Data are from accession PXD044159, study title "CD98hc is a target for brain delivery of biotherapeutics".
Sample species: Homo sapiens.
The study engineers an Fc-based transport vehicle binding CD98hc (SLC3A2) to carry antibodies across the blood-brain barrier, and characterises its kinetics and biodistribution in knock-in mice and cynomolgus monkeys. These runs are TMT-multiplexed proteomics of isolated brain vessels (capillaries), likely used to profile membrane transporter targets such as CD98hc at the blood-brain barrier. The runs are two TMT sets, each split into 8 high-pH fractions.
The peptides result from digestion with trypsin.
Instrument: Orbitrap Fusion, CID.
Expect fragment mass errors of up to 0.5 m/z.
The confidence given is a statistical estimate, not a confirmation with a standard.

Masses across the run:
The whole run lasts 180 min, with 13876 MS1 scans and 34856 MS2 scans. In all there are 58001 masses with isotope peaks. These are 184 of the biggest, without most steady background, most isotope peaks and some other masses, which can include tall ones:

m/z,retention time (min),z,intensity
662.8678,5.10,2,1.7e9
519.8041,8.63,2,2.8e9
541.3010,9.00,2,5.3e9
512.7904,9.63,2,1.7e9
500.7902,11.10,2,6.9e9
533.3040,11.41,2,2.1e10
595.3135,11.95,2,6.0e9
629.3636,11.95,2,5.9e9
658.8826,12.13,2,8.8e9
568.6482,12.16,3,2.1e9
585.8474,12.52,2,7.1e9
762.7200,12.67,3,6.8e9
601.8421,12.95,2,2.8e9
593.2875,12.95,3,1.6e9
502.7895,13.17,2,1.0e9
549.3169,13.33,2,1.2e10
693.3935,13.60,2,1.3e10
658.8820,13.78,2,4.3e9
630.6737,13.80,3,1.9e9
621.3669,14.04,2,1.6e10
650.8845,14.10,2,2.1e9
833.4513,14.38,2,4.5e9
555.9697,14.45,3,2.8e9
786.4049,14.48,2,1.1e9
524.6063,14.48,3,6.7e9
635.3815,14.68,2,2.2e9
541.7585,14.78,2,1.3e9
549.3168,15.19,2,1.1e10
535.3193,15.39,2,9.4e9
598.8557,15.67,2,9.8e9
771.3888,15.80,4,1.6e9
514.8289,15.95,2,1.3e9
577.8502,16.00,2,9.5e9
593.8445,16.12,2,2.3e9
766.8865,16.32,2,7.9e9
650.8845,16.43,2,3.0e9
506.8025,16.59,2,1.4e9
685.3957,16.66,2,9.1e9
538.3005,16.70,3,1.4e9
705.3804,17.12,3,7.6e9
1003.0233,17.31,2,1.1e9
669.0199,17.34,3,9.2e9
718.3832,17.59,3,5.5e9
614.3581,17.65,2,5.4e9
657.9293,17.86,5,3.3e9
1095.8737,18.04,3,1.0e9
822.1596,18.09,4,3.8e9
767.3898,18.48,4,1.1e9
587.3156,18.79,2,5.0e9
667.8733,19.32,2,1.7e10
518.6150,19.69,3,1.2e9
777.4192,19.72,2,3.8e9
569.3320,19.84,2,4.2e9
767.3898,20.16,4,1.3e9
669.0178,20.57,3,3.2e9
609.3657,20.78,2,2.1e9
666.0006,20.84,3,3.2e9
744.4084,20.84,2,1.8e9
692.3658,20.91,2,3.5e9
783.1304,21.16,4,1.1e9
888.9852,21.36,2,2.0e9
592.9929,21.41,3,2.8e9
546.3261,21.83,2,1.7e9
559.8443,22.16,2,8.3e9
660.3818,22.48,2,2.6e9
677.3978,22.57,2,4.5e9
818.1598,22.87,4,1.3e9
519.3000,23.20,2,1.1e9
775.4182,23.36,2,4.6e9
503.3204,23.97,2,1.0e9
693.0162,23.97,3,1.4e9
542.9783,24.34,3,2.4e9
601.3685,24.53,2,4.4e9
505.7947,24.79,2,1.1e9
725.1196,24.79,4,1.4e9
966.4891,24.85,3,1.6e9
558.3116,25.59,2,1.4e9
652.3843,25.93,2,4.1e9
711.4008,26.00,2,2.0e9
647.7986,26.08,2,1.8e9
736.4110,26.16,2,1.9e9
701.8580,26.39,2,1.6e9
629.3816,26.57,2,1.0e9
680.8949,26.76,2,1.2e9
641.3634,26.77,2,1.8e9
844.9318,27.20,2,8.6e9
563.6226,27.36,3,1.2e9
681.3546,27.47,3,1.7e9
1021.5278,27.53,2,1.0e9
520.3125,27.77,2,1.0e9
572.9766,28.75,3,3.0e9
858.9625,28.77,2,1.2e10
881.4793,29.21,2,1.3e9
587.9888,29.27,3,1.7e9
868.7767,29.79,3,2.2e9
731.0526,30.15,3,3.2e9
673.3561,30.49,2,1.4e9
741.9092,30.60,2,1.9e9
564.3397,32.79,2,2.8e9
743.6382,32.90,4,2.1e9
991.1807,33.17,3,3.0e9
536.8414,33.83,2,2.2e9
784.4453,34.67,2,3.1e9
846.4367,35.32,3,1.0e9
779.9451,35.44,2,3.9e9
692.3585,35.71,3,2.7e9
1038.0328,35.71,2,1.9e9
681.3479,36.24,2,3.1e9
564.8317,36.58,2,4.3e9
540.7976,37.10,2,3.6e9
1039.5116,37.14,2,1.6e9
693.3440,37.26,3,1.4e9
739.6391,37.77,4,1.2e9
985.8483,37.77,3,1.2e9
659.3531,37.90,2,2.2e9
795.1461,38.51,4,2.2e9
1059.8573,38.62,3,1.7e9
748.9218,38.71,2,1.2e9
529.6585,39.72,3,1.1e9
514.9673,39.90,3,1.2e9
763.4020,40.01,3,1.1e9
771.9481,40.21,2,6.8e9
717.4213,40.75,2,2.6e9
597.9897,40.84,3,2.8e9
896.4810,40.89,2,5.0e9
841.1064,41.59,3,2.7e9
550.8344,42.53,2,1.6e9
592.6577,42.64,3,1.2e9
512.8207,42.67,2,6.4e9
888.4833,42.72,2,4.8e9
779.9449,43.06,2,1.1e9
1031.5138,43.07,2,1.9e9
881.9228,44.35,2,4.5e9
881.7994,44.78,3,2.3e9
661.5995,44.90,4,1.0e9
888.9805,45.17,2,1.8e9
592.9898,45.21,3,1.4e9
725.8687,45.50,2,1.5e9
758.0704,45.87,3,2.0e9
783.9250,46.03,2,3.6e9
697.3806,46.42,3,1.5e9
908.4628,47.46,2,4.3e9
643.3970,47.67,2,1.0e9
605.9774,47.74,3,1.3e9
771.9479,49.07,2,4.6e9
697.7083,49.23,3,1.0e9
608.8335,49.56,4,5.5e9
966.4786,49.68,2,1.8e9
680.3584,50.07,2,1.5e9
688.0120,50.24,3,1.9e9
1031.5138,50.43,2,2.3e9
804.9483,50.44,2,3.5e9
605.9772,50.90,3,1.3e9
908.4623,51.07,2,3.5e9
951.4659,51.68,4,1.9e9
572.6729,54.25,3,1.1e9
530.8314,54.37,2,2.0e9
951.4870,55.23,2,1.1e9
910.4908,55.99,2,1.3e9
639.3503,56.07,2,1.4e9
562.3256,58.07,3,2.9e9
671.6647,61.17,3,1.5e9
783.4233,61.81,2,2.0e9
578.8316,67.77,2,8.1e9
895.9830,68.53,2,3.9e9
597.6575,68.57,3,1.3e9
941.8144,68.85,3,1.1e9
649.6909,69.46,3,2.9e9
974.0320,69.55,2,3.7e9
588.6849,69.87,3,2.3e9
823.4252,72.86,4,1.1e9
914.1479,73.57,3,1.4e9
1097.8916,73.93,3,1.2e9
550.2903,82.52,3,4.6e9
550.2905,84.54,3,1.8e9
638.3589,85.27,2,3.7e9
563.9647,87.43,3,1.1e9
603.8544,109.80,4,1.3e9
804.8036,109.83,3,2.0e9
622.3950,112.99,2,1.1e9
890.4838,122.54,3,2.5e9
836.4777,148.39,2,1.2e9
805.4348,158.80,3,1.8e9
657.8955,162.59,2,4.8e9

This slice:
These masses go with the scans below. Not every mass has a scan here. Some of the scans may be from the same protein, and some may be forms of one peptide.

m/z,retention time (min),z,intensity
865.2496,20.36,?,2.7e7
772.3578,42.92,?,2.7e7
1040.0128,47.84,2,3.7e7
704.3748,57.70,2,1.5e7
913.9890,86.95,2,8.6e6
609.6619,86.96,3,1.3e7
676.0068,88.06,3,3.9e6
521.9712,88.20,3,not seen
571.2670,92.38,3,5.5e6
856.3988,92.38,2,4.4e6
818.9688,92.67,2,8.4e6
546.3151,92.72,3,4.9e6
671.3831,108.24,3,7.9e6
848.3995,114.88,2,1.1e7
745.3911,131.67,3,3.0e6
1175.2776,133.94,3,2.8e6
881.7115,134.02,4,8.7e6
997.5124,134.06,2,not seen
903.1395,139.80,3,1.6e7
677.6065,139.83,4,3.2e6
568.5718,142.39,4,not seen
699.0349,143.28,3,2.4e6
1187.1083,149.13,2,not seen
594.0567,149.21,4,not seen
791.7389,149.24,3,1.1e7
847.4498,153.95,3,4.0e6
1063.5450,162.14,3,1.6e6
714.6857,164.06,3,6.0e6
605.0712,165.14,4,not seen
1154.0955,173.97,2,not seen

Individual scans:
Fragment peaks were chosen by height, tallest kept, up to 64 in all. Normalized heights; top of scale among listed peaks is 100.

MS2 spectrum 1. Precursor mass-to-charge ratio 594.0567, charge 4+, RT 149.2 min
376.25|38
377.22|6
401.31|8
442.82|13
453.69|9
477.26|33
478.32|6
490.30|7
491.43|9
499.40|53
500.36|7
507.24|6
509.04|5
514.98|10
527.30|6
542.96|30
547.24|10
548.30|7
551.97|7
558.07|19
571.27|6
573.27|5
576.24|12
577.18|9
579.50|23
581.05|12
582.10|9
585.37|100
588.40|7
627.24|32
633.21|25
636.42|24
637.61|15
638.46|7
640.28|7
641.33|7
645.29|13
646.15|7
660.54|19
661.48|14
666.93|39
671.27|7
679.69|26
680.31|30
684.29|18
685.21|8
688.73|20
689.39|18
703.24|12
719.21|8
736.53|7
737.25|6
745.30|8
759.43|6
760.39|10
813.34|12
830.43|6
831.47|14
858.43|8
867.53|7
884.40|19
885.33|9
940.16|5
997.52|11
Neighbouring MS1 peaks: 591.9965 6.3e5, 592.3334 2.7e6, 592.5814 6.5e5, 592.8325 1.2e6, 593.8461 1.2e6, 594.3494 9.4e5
Proposed sequence: VTEQLIEAISNGDFESYTK[+229.1629] [99%]
Source protein: Calcium/calmodulin-dependent protein kinase type II subunit alpha (CAMK2A, Q9UQM7)
Annotation: [(376.25, "y1"), (377.22, "y1 isotope"), (477.26, "y2"), (478.32, "y2 isotope"), (490.30, "b9-H2O++"), (499.40, "b9++"), (542.96, "b10++"), (571.27, "b5"), (588.40, "y8++"), (636.42, "y9-H2O++"), (640.28, "y3"), (645.29, "y9++"), (684.29, "b6"), (685.21, "b6 isotope"), (688.73, "y10++"), (745.30, "y11++"), (759.43, "b14++"), (813.34, "b7"), (858.43, "b16-H2O++"), (884.40, "b8"), (885.33, "b8 isotope"), (997.52, "b9")]

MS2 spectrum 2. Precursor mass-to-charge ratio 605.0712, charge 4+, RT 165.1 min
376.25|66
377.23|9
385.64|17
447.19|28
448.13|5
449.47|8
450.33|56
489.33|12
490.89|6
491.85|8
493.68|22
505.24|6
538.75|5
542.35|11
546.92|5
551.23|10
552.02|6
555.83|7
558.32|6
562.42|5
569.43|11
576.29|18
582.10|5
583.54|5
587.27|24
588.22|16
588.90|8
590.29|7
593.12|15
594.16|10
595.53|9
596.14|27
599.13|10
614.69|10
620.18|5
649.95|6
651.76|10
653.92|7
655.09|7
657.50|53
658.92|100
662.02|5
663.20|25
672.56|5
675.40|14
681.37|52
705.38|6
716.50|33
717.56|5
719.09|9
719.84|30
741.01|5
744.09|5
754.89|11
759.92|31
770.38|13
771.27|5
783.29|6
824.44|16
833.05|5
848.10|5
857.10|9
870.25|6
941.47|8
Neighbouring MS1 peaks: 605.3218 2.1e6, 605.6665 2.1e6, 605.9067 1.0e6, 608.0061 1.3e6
Proposed sequence: [+229.1629]-AVSAVLESDPYFGFEEAK[+229.1629] [99%]
Source protein: 4'-phosphopantetheine phosphatase (PANK4, Q9NVE7)
Annotation: [(376.25, "y1"), (377.23, "y1 isotope"), (447.19, "y2"), (448.13, "y2 isotope"), (450.33, "b7++"), (542.35, "b9-H2O++"), (551.23, "b9++"), (576.29, "y3"), (657.50, "b5"), (658.92, "y9++"), (681.37, "b11++"), (705.38, "y4"), (716.50, "y10++"), (754.89, "b12++"), (759.92, "y11++"), (770.38, "b6"), (771.27, "b6 isotope"), (824.44, "y12++"), (857.10, "b14++")]

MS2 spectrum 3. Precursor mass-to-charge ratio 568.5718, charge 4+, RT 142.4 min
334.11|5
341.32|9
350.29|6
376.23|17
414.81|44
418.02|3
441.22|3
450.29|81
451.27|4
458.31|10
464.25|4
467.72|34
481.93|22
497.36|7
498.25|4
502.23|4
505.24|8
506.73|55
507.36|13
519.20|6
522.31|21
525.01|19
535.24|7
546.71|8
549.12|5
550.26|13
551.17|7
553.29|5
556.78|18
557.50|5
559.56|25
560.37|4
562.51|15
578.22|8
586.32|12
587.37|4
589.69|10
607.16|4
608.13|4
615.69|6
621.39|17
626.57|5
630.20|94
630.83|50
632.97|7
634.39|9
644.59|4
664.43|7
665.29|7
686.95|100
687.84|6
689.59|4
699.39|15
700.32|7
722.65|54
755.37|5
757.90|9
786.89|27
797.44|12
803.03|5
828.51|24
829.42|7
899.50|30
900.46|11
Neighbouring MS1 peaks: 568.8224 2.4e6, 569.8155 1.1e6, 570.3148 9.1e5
Proposed sequence: [+229.1629]-VLGSLEALEPVHYEEK[+229.1629] [99%]
Source protein: Amine oxidase [flavin-containing] B (MAOB, P27338)
Annotation: [(376.23, "y1"), (450.29, "b7++"), (467.72, "y5++"), (481.93, "y10+++"), (505.24, "y2"), (506.73, "b8++"), (525.01, "y11+++"), (562.51, "b9-H2O++ or y12+++"), (586.32, "b4"), (587.37, "b4 isotope"), (621.39, "y8-H2O++"), (630.20, "y8++"), (634.39, "y3"), (686.95, "y9++"), (699.39, "b5"), (700.32, "b5 isotope"), (722.65, "y10++"), (786.89, "y11++"), (797.44, "y4"), (828.51, "b6"), (829.42, "b6 isotope"), (899.50, "b7"), (900.46, "b7 isotope")]

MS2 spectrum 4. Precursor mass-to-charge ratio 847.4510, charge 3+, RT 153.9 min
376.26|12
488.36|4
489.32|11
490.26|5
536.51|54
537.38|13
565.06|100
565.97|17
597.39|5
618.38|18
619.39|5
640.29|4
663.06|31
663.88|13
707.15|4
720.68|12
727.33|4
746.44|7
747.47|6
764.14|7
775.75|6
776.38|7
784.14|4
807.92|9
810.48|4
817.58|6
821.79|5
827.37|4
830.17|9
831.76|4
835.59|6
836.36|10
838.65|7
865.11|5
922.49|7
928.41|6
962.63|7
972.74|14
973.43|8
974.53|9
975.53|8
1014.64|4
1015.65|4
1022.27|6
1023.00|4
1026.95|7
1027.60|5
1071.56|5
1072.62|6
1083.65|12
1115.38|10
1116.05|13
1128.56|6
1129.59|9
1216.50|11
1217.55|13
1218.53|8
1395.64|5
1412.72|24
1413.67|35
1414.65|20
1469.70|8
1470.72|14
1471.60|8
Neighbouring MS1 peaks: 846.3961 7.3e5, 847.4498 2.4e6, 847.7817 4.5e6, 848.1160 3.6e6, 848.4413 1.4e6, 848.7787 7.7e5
Proposed sequence: VLVWVTDGGSSDPVGPPMQELK[+229.1629] [99%]
Source protein: von Willebrand factor A domain-containing protein 1 (VWA1, Q6PCB0)
Annotation: [(376.26, "y1"), (489.32, "y2"), (490.26, "y2 isotope"), (536.51, "y7++"), (565.06, "y8++"), (597.39, "b5"), (618.38, "y3"), (619.39, "y3 isotope"), (663.06, "y10++"), (720.68, "y11++"), (746.44, "y4"), (764.14, "y12++"), (807.92, "y13++"), (836.36, "y14++"), (972.74, "y17++"), (974.53, "y6"), (1014.64, "b10"), (1022.27, "y18++"), (1071.56, "y7"), (1115.38, "y19++"), (1128.56, "y8"), (1216.50, "b12"), (1412.72, "b14"), (1469.70, "b15")]

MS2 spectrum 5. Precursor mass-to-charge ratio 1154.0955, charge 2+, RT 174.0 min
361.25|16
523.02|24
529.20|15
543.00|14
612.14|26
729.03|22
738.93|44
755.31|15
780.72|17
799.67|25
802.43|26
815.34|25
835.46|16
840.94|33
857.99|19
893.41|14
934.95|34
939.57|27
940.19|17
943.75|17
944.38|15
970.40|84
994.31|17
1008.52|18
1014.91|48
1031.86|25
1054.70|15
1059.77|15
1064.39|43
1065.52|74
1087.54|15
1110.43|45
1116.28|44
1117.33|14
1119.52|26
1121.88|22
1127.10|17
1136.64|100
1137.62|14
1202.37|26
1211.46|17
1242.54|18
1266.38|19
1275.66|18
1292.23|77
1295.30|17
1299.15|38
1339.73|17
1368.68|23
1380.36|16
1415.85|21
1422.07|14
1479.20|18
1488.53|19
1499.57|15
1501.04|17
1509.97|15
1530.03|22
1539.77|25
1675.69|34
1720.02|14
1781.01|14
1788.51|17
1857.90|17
Proposed sequence: no reliable match

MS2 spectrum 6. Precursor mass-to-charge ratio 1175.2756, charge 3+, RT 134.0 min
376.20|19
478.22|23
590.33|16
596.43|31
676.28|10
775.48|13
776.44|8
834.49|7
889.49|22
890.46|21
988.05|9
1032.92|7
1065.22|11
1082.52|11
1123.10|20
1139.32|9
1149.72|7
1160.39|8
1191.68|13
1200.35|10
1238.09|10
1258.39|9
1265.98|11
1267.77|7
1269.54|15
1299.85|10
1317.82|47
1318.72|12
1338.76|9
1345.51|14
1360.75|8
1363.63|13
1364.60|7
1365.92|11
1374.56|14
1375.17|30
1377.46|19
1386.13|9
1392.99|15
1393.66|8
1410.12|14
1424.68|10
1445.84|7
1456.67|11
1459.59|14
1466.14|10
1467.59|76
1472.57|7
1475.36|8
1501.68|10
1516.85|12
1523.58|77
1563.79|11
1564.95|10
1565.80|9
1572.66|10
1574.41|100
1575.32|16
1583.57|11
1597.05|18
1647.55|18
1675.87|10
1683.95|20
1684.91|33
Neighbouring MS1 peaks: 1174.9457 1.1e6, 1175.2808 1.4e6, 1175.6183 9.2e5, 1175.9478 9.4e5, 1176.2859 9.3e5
Proposed sequence: [+229.1629]-TFPTVNPSTGEVIC[+57.0215]Q[+0.9840]VAEGDK[+229.1629]EDVDK[+229.1629] [90%]
Source protein: Aldehyde dehydrogenase, mitochondrial (ALDH2, P05091)
Annotation: [(376.20, "y1"), (478.22, "b2"), (590.33, "y3"), (596.43, "y6++"), (676.28, "b4"), (775.48, "b5"), (776.44, "b5 isotope"), (834.49, "y5"), (889.49, "b6"), (1032.92, "y14++"), (1065.22, "y25+++"), (1082.52, "y15++"), (1191.68, "y6"), (1269.54, "y19++"), (1317.82, "y20++"), (1345.51, "b21++"), (1360.75, "b11"), (1363.63, "y8"), (1364.60, "y8 isotope"), (1375.17, "y21++"), (1410.12, "b22++"), (1424.68, "y22++"), (1467.59, "b23++"), (1475.36, "y23++"), (1523.58, "y24++"), (1563.79, "y10"), (1564.95, "y10 isotope"), (1572.66, "b13"), (1574.41, "b25++")]

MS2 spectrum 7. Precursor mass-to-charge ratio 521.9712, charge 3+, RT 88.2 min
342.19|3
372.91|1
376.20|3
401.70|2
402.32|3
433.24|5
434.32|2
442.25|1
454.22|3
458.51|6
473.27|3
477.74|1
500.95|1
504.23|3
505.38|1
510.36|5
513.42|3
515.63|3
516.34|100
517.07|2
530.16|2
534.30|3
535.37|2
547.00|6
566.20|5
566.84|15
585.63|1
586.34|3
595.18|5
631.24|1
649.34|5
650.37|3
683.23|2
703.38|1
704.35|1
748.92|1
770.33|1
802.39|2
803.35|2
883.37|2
Proposed sequence: [+229.1629]-LDSSAVLDTGK[+229.1629] [99%]
Source protein: Leucine-rich PPR motif-containing protein, mitochondrial (LRPPRC, P42704)
Annotation: [(376.20, "y1"), (401.70, "b6++"), (433.24, "y2"), (434.32, "y2 isotope"), (510.36, "y8++"), (534.30, "y3"), (649.34, "y4"), (650.37, "y4 isotope"), (703.38, "b5"), (802.39, "b6")]

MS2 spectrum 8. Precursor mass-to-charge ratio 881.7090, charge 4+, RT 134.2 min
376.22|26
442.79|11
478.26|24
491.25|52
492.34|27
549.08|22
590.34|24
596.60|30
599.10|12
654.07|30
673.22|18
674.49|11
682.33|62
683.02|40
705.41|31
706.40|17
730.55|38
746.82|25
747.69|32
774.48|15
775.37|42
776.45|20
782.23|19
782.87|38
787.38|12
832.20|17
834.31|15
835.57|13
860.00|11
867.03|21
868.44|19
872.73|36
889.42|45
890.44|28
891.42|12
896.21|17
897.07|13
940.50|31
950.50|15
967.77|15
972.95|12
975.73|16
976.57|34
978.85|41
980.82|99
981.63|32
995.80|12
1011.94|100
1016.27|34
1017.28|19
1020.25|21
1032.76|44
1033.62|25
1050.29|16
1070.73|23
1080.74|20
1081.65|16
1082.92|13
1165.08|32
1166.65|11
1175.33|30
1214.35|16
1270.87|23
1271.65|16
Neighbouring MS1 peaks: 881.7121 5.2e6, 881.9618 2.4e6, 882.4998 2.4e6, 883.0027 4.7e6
Proposed sequence: [+229.1629]-TFPTVNPSTGEVIC[+57.0215]QVAEGDK[+229.1629]EDVDK[+229.1629] at M+1 [60%] / [+229.1629]-TFPTVNPSTGEVIC[+57.0215]Q[+0.9840]VAEGDK[+229.1629]EDVDK[+229.1629] [15%] / [+229.1629]-TFPTVN[+0.9840]PSTGEVIC[+57.0215]QVAEGDK[+229.1629]EDVDK[+229.1629] [5%]
Source protein: Aldehyde dehydrogenase, mitochondrial (ALDH2, P05091)
Annotation, assuming the first: [(376.22, "y1"), (478.26, "b2"), (491.25, "y2"), (590.34, "y3"), (682.33, "y8++"), (705.41, "y4"), (706.40, "y4 isotope"), (746.82, "y9++"), (775.37, "b5"), (776.45, "b5 isotope"), (787.38, "b13++"), (834.31, "y5"), (867.03, "b14++"), (889.42, "b6"), (890.44, "b6 isotope"), (980.82, "b16++"), (1016.27, "b17++"), (1032.76, "y14++"), (1080.74, "b18++"), (1175.33, "y17++")]

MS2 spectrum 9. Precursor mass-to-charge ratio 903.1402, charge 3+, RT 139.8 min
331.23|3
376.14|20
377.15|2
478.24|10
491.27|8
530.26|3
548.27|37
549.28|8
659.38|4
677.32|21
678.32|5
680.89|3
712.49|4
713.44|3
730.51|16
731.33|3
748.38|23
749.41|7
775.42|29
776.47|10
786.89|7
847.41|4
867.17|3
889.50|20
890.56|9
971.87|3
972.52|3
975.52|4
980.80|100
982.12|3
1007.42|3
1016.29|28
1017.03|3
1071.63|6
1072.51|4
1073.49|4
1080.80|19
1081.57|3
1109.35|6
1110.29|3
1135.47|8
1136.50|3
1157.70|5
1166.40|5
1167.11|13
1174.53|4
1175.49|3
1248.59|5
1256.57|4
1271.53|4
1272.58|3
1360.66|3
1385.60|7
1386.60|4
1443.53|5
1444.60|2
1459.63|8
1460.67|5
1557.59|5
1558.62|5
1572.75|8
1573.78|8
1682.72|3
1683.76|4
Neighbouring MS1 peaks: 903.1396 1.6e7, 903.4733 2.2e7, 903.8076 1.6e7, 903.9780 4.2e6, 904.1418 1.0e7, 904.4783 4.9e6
Relative to scan 6, this peptide measures about 816.41 Da lighter. Shared peaks include scan 6's b2, b5, b6, b11, b13 and y1.
Proposed sequence: [+229.1629]-TFPTVNPSTGEVIC[+57.0215]QVAEGDK[+229.1629] [99%]
Source protein: Aldehyde dehydrogenase, mitochondrial (ALDH2, P05091)
Annotation: [(331.23, "b1"), (376.14, "y1"), (377.15, "y1 isotope"), (478.24, "b2"), (491.27, "y2"), (530.26, "y3-H2O"), (548.27, "y3"), (549.28, "y3 isotope"), (677.32, "y4"), (678.32, "y4 isotope"), (680.89, "b11++"), (730.51, "b12++"), (748.38, "y5"), (749.41, "y5 isotope"), (775.42, "b5"), (776.47, "b5 isotope"), (786.89, "b13++"), (847.41, "y6"), (889.50, "b6"), (890.56, "b6 isotope"), (975.52, "y7"), (980.80, "b16++"), (1016.29, "b17++ or y17++"), (1071.63, "b18-H2O++"), (1073.49, "b8"), (1080.80, "b18++"), (1135.47, "y8"), (1136.50, "y8 isotope"), (1174.53, "b9"), (1175.49, "b9 isotope"), (1248.59, "y9"), (1360.66, "b11"), (1459.63, "b12"), (1460.67, "b12 isotope"), (1572.75, "b13"), (1573.78, "b13 isotope")]

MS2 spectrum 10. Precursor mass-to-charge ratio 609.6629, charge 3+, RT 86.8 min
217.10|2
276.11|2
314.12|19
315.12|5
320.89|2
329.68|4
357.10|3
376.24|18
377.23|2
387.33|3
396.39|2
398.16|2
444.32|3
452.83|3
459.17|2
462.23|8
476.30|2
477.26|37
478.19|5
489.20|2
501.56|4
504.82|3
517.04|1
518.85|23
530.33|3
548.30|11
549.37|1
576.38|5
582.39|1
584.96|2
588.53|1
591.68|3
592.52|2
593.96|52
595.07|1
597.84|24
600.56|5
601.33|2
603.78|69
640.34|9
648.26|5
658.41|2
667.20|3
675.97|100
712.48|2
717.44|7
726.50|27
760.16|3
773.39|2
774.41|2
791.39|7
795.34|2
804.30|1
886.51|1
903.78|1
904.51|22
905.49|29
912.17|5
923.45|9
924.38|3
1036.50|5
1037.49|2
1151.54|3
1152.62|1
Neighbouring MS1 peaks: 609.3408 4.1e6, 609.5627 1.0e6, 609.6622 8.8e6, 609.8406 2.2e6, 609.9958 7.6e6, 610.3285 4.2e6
Proposed sequence: [+229.1629]-DGVM[+15.9949]FQIDQATK[+229.1629] [99%]
Source protein: Mammalian ependymin-related protein 1 (EPDR1, Q9UM22)
Annotation: [(376.24, "y1"), (377.23, "y1 isotope"), (396.39, "y5++"), (452.83, "y6++"), (462.23, "b6++"), (477.26, "y2"), (478.19, "y2 isotope"), (518.85, "b7++"), (530.33, "y3-H2O"), (548.30, "y3"), (549.37, "y3 isotope"), (576.38, "b8++"), (603.78, "prec-H2O+++"), (640.34, "b9++"), (648.26, "b4"), (675.97, "b10++"), (717.44, "b11-H2O++"), (726.50, "b11++"), (773.39, "y5-H2O"), (791.39, "y5"), (904.51, "y6"), (905.49, "b6-H2O"), (923.45, "b6"), (924.38, "b6 isotope"), (1036.50, "b7"), (1037.49, "b7 isotope"), (1151.54, "b8"), (1152.62, "b8 isotope")]

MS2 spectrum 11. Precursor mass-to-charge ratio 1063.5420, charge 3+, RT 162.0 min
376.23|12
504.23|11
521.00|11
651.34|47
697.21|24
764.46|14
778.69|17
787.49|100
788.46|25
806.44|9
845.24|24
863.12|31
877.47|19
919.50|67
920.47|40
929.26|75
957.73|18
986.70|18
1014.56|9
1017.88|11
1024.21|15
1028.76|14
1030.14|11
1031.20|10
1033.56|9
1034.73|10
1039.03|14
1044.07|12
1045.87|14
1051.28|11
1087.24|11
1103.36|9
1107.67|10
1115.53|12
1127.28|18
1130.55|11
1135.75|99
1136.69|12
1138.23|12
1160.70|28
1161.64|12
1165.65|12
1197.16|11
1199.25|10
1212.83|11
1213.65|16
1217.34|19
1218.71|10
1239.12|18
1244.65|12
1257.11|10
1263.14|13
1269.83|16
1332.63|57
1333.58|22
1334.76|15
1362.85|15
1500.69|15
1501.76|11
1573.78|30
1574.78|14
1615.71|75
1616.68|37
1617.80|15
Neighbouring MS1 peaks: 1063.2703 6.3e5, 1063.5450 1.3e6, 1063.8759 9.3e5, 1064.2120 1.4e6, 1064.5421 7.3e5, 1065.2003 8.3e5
Proposed sequence: [+229.1629]-GVYQELPNSDPADPNSDPADLIFQK[+229.1629] [99%]
Source protein: Schlafen family member 11 (SLFN11, Q7Z7L1)
Annotation: [(376.23, "y1"), (504.23, "y2"), (651.34, "y3"), (764.46, "y4"), (787.49, "y12++"), (806.44, "b5"), (845.24, "y13++"), (877.47, "y5"), (919.50, "b6"), (920.47, "b6 isotope"), (929.26, "y15++"), (957.73, "b16++"), (986.70, "y16++"), (1030.14, "y17++"), (1087.24, "y18++"), (1130.55, "b8"), (1135.75, "y19++"), (1160.70, "y8"), (1161.64, "y8 isotope"), (1257.11, "y21++"), (1269.83, "b22++"), (1332.63, "b10"), (1333.58, "b10 isotope"), (1500.69, "b12"), (1501.76, "b12 isotope"), (1573.78, "y12"), (1574.78, "y12 isotope"), (1615.71, "b13"), (1616.68, "b13 isotope")]

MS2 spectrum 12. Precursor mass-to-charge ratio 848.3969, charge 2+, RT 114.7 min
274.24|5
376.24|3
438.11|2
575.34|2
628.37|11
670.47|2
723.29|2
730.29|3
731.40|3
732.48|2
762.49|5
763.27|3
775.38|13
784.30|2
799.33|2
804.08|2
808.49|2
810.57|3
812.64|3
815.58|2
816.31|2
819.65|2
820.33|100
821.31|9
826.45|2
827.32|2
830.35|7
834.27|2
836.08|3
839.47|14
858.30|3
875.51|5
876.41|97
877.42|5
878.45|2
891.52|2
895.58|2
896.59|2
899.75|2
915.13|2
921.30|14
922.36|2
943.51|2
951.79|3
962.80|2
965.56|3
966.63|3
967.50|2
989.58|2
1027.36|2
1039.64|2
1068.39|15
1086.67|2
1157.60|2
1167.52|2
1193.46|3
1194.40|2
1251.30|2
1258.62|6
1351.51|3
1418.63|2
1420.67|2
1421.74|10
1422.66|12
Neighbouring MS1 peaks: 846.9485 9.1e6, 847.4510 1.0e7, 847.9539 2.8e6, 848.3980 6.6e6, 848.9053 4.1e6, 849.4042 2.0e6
Proposed sequence: [+229.1629]-DPSVFTPPSTC[+57.0215]QM [99%]
Source protein: Mammalian ependymin-related protein 1 (EPDR1, Q9UM22)
Annotation: [(438.11, "y3"), (628.37, "b4"), (723.29, "y6"), (775.38, "b5"), (820.33, "y7"), (821.31, "y7 isotope"), (839.47, "prec-H2O++"), (876.41, "b6"), (877.42, "b6 isotope"), (921.30, "y8"), (922.36, "y8 isotope"), (1068.39, "y9"), (1157.60, "b9"), (1258.62, "b10"), (1351.51, "y12"), (1418.63, "b11")]

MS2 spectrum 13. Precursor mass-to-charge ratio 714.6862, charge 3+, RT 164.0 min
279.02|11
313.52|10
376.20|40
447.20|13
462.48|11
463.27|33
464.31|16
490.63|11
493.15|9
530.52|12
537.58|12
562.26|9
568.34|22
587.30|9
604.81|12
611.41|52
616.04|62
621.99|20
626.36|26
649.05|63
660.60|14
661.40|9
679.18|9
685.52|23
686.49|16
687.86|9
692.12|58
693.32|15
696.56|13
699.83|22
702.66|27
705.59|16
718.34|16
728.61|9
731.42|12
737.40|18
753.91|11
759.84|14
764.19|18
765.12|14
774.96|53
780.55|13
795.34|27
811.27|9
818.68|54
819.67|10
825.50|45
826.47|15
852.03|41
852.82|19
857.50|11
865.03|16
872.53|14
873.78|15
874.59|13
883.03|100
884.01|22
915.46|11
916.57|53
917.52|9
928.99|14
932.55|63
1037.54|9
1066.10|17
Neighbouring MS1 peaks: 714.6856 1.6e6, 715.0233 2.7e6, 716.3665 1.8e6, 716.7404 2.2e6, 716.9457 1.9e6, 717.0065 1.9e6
Proposed sequence: YDVDTLDM[+15.9949]VFLDHWK[+229.1629] [99%]
Source protein: Catechol O-methyltransferase (COMT, P21964)
Annotation: [(279.02, "b2"), (376.20, "y1"), (493.15, "b4"), (562.26, "y2"), (587.30, "y7++"), (718.34, "y9++"), (774.96, "y10++"), (825.50, "y11++"), (883.03, "y12++"), (932.55, "y13++")]

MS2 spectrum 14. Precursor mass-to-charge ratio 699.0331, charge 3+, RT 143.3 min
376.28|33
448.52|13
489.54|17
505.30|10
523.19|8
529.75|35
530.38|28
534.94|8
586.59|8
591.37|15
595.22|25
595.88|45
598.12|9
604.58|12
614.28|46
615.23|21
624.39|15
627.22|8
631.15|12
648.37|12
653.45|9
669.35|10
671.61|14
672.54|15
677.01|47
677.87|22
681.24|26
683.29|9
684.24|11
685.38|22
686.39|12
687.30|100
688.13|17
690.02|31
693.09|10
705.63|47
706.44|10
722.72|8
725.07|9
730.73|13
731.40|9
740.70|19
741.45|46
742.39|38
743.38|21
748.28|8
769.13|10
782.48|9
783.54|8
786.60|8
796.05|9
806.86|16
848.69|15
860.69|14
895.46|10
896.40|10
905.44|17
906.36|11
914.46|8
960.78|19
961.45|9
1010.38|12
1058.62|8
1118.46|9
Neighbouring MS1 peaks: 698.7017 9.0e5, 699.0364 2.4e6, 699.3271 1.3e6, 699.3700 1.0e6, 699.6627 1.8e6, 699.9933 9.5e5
Proposed sequence: [+229.1629]-QDPLVLYMYGAPQDVR at M+1 [85%]
Source protein: FYVE, RhoGEF and PH domain-containing protein 4 (FGD4, Q96M96)
Annotation: [(586.59, "b8-H2O++"), (614.28, "y5"), (615.23, "y5 isotope"), (677.01, "b9++"), (683.29, "b4"), (685.38, "y6"), (686.39, "y6 isotope"), (705.63, "b10++"), (782.48, "b5"), (895.46, "b6"), (905.44, "y8"), (906.36, "y8 isotope"), (960.78, "b15++"), (1058.62, "b7")]

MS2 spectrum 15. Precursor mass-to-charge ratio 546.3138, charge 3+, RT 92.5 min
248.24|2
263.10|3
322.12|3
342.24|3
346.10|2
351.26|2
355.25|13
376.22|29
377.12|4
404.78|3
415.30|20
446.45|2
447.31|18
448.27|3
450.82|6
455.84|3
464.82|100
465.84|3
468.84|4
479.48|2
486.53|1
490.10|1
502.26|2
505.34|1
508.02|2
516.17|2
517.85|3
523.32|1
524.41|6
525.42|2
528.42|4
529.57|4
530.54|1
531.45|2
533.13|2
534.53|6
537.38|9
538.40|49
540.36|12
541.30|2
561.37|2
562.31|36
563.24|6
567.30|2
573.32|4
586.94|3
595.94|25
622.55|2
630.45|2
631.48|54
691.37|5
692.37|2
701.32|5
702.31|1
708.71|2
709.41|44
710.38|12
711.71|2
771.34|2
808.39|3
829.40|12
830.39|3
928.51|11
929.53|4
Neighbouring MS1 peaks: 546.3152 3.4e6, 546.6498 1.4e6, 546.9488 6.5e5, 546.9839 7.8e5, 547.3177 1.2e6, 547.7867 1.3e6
Proposed sequence: [+229.1629]-ELTQQVFDAK[+229.1629] [99%]
Source protein: Tubulin beta chain (TUBB, P07437)
Annotation: [(355.25, "y4++"), (376.22, "y1"), (377.12, "y1 isotope"), (404.78, "y5++"), (415.30, "b5++"), (447.31, "y2"), (448.27, "y2 isotope"), (455.84, "b6-H2O++"), (464.82, "b6++"), (468.84, "y6++"), (538.40, "b7++"), (540.36, "prec-H2O+++"), (562.31, "y3"), (563.24, "y3 isotope"), (573.32, "b3"), (595.94, "b8++"), (631.48, "b9++"), (691.37, "y4-H2O"), (692.37, "y4-H2O isotope"), (701.32, "b4"), (702.31, "b4 isotope"), (709.41, "y4"), (710.38, "y4 isotope"), (808.39, "y5"), (829.40, "b5"), (830.39, "b5 isotope"), (928.51, "b6"), (929.53, "b6 isotope")]

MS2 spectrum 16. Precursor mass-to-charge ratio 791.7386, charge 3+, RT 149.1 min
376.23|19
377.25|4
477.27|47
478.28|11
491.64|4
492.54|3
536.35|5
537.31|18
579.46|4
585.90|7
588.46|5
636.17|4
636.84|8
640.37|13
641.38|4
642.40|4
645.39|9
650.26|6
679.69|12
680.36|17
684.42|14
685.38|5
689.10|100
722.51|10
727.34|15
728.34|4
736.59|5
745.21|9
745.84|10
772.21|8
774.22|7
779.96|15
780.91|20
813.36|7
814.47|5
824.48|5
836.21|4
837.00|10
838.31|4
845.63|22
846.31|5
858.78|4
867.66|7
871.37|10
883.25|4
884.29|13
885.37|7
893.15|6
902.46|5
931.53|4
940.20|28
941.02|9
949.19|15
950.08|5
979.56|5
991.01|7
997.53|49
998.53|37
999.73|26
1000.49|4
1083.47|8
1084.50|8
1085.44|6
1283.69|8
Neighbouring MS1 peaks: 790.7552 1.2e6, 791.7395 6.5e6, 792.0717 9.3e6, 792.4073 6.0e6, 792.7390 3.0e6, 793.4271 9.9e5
Same neutral mass as scan 1, in a different charge state and at about the same time. The peaks in common include that scan's b7, b8, b9, y1, y2, y3, y9++ and y10++.
Proposed sequence: VTEQLIEAISNGDFESYTK[+229.1629] [99%]
Source protein: Calcium/calmodulin-dependent protein kinase type II subunit alpha (CAMK2A, Q9UQM7)
Annotation: [(376.23, "y1"), (377.25, "y1 isotope"), (477.27, "y2"), (478.28, "y2 isotope"), (640.37, "y3"), (641.38, "y3 isotope"), (645.39, "y9++"), (684.42, "b6"), (685.38, "b6 isotope"), (689.10, "y10++"), (727.34, "y4"), (728.34, "y4 isotope"), (745.84, "y11++"), (780.91, "y12++"), (813.36, "b7"), (838.31, "y5-H2O"), (845.63, "y13++"), (884.29, "b8"), (885.37, "b8 isotope"), (949.19, "b17++"), (979.56, "b9-H2O"), (997.53, "b9"), (998.53, "b9 isotope")]

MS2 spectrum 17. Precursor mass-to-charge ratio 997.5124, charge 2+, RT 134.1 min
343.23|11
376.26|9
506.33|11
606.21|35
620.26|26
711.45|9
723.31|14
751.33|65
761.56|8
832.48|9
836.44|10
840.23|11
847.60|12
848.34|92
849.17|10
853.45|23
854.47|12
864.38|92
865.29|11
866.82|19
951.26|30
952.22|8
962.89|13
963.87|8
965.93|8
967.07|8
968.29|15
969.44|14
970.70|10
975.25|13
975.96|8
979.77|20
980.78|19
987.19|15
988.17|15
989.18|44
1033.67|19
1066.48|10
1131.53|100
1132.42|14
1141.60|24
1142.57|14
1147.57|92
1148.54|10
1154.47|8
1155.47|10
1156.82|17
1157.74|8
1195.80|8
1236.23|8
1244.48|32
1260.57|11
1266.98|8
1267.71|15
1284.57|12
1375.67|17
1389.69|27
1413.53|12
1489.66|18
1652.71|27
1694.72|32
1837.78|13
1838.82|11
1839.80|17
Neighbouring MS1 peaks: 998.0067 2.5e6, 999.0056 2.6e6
Proposed sequence: [+229.1629]-APLAEEWDNMTMK[+229.1629] [90%]
Source protein: Amine oxidase [flavin-containing] B (MAOB, P27338)
Annotation: [(376.26, "y1"), (711.45, "b5"), (836.44, "y5-NH3"), (840.23, "b6"), (847.60, "y12++"), (853.45, "y5"), (854.47, "y5 isotope"), (968.29, "y6"), (1141.60, "b8"), (1142.57, "b8 isotope"), (1154.47, "y7")]

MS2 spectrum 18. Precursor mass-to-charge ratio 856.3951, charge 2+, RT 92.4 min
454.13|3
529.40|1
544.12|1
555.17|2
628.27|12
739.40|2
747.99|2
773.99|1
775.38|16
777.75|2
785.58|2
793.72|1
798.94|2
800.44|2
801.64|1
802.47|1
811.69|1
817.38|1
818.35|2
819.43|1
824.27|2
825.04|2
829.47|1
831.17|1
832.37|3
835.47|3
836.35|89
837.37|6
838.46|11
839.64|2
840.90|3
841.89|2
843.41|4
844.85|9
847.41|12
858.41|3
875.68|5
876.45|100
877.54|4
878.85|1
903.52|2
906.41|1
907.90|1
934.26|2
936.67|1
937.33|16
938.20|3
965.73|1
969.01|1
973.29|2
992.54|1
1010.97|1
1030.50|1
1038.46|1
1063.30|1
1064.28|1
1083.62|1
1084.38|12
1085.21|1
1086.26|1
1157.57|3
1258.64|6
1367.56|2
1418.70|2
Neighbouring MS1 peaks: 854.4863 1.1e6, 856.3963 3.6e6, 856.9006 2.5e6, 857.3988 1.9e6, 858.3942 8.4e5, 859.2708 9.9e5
Against scan 12, this peptide measures about 16.00 Da heavier. The peaks in common include that scan's b4, b5, b6, b9 and b10. Moved by the same mass: that scan's y3 to 454.13, y6 to 739.40, y7 to 836.35, y8 to 937.33, y9 to 1084.38.
Proposed sequence: [+229.1629]-DPSVFTPPSTC[+57.0215]QM[+15.9949] [99%]
Source protein: Mammalian ependymin-related protein 1 (EPDR1, Q9UM22)
Annotation: [(454.13, "y3"), (555.17, "y4"), (628.27, "b4"), (739.40, "y6"), (775.38, "b5"), (818.35, "y7-H2O"), (819.43, "y7-H2O isotope"), (836.35, "y7"), (837.37, "y7 isotope"), (847.41, "prec-H2O++"), (858.41, "b6-H2O"), (876.45, "b6"), (877.54, "b6 isotope"), (937.33, "y8"), (938.20, "y8 isotope"), (1084.38, "y9"), (1085.21, "y9 isotope"), (1157.57, "b9"), (1258.64, "b10")]

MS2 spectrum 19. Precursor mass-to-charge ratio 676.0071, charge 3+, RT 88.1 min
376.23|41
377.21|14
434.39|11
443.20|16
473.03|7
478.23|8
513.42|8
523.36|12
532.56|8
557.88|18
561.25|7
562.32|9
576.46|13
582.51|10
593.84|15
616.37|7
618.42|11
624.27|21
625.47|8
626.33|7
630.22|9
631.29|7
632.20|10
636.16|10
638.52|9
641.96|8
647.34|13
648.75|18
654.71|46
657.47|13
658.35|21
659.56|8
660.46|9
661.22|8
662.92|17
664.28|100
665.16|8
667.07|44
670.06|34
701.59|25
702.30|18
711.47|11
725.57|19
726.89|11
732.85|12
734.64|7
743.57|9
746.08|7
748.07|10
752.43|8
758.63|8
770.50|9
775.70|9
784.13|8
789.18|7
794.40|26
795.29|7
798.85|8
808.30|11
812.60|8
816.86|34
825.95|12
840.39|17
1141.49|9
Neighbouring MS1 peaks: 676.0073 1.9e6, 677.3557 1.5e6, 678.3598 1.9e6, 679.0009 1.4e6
Compared with scan 17, this peptide measures about 31.99 Da heavier. The peaks in common include that scan's b5, b6, b8 and y1.
Proposed sequence: [+229.1629]-APLAEEWDNM[+15.9949]TM[+15.9949]K[+229.1629] [99%]
Source protein: Amine oxidase [flavin-containing] B (MAOB, P27338)
Annotation: [(376.23, "y1"), (377.21, "y1 isotope"), (443.20, "y5++"), (523.36, "y2"), (562.32, "b8-H2O++"), (582.51, "b4"), (593.84, "y7++"), (624.27, "y3"), (658.35, "y8++"), (670.06, "prec-H2O+++"), (711.47, "b5"), (752.43, "b11++"), (758.63, "y10++"), (816.86, "b12-H2O++"), (825.95, "b12++"), (840.39, "b6"), (1141.49, "b8")]

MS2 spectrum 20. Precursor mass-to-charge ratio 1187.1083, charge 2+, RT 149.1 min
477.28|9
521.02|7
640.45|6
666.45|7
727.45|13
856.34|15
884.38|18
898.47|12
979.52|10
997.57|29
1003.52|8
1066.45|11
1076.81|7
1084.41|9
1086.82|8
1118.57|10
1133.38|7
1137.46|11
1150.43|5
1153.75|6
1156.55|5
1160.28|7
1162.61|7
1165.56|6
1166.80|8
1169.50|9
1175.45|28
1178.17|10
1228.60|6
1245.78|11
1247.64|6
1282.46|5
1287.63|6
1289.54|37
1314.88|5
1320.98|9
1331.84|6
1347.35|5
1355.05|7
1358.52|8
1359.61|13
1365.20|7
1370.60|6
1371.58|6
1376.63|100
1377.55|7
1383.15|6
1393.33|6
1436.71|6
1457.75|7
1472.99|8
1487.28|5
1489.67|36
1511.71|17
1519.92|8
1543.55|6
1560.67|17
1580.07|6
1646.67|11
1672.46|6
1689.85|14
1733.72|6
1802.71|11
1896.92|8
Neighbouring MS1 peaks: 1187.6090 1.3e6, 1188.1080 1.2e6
The same neutral mass as scan 1, in a different charge state and at about the same time. The peaks in common include scan 1's b8, b9, y2 and y3.
Proposed sequence: VTEQLIEAISNGDFESYTK[+229.1629] [99%]
Source protein: Calcium/calmodulin-dependent protein kinase type II subunit alpha (CAMK2A, Q9UQM7)
Annotation: [(477.28, "y2"), (640.45, "y3"), (666.45, "b6-H2O"), (727.45, "y4"), (856.34, "y5"), (884.38, "b8"), (979.52, "b9-H2O"), (997.57, "b9"), (1003.52, "y6"), (1066.45, "b10-H2O"), (1084.41, "b10"), (1086.82, "y17++"), (1118.57, "y7"), (1137.46, "y18++"), (1175.45, "y8"), (1178.17, "prec-H2O++"), (1289.54, "y9"), (1358.52, "y10-H2O"), (1359.61, "y10-NH3"), (1370.60, "b13"), (1371.58, "b13 isotope"), (1376.63, "y10"), (1377.55, "y10 isotope"), (1489.67, "y11"), (1543.55, "y12-NH3"), (1560.67, "y12"), (1646.67, "b15"), (1689.85, "y13"), (1733.72, "b16"), (1802.71, "y14"), (1896.92, "b17")]

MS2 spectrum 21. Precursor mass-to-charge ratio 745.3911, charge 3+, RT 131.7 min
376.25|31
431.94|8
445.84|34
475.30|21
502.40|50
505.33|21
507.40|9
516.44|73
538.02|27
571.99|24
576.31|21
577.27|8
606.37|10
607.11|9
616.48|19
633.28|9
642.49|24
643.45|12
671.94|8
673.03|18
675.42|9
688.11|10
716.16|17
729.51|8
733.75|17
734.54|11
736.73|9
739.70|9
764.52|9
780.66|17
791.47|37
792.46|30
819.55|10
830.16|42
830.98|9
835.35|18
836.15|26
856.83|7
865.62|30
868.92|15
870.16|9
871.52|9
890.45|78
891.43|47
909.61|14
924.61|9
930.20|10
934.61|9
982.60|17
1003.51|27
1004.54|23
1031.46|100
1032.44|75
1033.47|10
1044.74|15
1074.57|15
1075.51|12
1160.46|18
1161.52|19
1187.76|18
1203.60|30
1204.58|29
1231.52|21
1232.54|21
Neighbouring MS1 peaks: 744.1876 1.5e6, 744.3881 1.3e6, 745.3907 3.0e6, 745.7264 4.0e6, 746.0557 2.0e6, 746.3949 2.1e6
Proposed sequence: unidentified

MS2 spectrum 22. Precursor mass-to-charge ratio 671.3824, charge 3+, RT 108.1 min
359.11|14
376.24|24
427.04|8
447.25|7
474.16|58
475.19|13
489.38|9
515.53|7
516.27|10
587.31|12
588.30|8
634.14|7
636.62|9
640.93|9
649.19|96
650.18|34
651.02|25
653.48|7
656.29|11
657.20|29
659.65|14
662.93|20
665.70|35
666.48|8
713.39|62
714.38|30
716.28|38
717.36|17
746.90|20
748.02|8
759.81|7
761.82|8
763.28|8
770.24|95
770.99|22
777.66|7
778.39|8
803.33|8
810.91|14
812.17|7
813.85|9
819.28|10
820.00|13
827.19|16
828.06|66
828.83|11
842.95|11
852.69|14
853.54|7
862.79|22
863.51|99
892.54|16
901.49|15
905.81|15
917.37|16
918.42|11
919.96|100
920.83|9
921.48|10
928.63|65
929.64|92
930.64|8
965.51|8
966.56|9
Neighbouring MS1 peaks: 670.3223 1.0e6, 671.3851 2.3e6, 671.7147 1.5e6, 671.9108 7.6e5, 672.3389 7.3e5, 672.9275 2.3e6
Proposed sequence: [+229.1629]-EDIESNLLRPTGVALR [99%]
Source protein: Dysferlin (DYSF, O75923)
Annotation: [(359.11, "y3 or b1"), (474.16, "b2"), (475.19, "b2 isotope"), (587.31, "b3"), (649.19, "y12++"), (665.70, "prec-H2O+++"), (713.39, "y7"), (714.38, "y7 isotope"), (716.28, "b4"), (717.36, "b4 isotope"), (770.24, "y14++"), (803.33, "b5"), (917.37, "b6"), (918.42, "b6 isotope"), (919.96, "b15++"), (965.51, "y9-NH3")]

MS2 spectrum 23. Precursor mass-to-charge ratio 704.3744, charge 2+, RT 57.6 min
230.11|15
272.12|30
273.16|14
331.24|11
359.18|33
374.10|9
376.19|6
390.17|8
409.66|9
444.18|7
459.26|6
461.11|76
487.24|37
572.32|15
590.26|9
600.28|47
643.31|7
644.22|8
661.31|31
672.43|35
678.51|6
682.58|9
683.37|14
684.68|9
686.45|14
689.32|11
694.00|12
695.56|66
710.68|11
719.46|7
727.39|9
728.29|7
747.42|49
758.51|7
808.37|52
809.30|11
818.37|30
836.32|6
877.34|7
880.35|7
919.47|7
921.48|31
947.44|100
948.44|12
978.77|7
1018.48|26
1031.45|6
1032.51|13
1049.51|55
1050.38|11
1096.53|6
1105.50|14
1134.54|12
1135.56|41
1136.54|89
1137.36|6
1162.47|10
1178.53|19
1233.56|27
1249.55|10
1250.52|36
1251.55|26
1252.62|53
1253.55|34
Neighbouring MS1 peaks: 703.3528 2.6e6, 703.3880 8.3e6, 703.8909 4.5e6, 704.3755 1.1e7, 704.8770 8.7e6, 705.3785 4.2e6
Proposed sequence: [+229.1629]-EQLFAEASGAR [99%]
Source protein: von Willebrand factor A domain-containing protein 1 (VWA1, Q6PCB0)
Annotation: [(331.24, "a1 or y7++"), (359.18, "b1"), (390.17, "y4"), (444.18, "y5-NH3"), (459.26, "a2"), (461.11, "y5"), (487.24, "b2"), (572.32, "a3"), (590.26, "y6"), (600.28, "b3"), (643.31, "y7-H2O"), (644.22, "y7-NH3"), (661.31, "y7"), (695.56, "prec-H2O++"), (719.46, "a4"), (747.42, "b4"), (808.37, "y8"), (809.30, "y8 isotope"), (818.37, "b5"), (919.47, "a6"), (921.48, "y9"), (947.44, "b6"), (948.44, "b6 isotope"), (1018.48, "b7"), (1031.45, "y10-H2O"), (1032.51, "y10-NH3"), (1049.51, "y10"), (1050.38, "y10 isotope"), (1105.50, "b8"), (1134.54, "a9"), (1162.47, "b9"), (1233.56, "b10")]

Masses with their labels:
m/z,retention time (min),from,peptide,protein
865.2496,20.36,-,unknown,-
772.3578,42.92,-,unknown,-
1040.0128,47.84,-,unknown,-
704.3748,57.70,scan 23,[+229.1629]-EQLFAEASGAR,VWA1
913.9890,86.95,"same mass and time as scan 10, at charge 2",[+229.1629]-DGVM[+15.9949]FQIDQATK[+229.1629],EPDR1
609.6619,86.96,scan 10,[+229.1629]-DGVM[+15.9949]FQIDQATK[+229.1629],EPDR1
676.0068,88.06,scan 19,[+229.1629]-APLAEEWDNM[+15.9949]TM[+15.9949]K[+229.1629],MAOB
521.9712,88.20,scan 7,[+229.1629]-LDSSAVLDTGK[+229.1629],LRPPRC
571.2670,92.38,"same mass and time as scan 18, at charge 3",[+229.1629]-DPSVFTPPSTC[+57.0215]QM[+15.9949],EPDR1
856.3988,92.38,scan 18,[+229.1629]-DPSVFTPPSTC[+57.0215]QM[+15.9949],EPDR1
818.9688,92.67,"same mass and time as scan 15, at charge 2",[+229.1629]-ELTQQVFDAK[+229.1629],TUBB
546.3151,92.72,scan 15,[+229.1629]-ELTQQVFDAK[+229.1629],TUBB
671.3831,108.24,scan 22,[+229.1629]-EDIESNLLRPTGVALR,DYSF
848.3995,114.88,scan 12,[+229.1629]-DPSVFTPPSTC[+57.0215]QM,EPDR1
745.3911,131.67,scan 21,unknown,-
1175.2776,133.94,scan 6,[+229.1629]-TFPTVNPSTGEVIC[+57.0215]Q[+0.9840]VAEGDK[+229.1629]EDVDK[+229.1629],ALDH2
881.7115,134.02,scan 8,[+229.1629]-TFPTVNPSTGEVIC[+57.0215]QVAEGDK[+229.1629]EDVDK[+229.1629] at M+1 (modification uncertain),ALDH2
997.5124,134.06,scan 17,[+229.1629]-APLAEEWDNMTMK[+229.1629],MAOB
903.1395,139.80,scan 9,[+229.1629]-TFPTVNPSTGEVIC[+57.0215]QVAEGDK[+229.1629],ALDH2
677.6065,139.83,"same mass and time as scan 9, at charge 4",[+229.1629]-TFPTVNPSTGEVIC[+57.0215]QVAEGDK[+229.1629],ALDH2
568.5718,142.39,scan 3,[+229.1629]-VLGSLEALEPVHYEEK[+229.1629],MAOB
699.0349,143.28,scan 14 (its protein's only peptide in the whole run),[+229.1629]-QDPLVLYMYGAPQDVR at M+1,FGD4 (rests on one peptide)
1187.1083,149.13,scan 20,VTEQLIEAISNGDFESYTK[+229.1629],CAMK2A
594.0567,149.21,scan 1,VTEQLIEAISNGDFESYTK[+229.1629],CAMK2A
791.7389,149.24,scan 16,VTEQLIEAISNGDFESYTK[+229.1629],CAMK2A
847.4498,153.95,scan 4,VLVWVTDGGSSDPVGPPMQELK[+229.1629],VWA1
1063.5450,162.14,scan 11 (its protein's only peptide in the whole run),[+229.1629]-GVYQELPNSDPADPNSDPADLIFQK[+229.1629],SLFN11 (rests on one peptide)
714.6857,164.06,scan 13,YDVDTLDM[+15.9949]VFLDHWK[+229.1629],COMT
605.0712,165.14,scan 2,[+229.1629]-AVSAVLESDPYFGFEEAK[+229.1629],PANK4
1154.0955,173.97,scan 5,unknown,-

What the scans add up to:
- Scans 3, 17 and 19: 2 peptides of Amine oxidase [flavin-containing] B (MAOB, P27338). These scans cover residues 137-149 and 371-386 of its 520 residues.
- Scans 4 and 23: 2 peptides of von Willebrand factor A domain-containing protein 1 (VWA1, Q6PCB0). These scans cover residues 122-132 and 138-159 of its 445 residues.
- Scans 6, 8 and 9: 2 peptides of Aldehyde dehydrogenase, mitochondrial (ALDH2, P05091). These scans cover residues 53-78 of its 517 residues.
- Scans 10, 12 and 18: 2 peptides of Mammalian ependymin-related protein 1 (EPDR1, Q9UM22). These scans cover residues 100-111 and 200-212 of its 224 residues.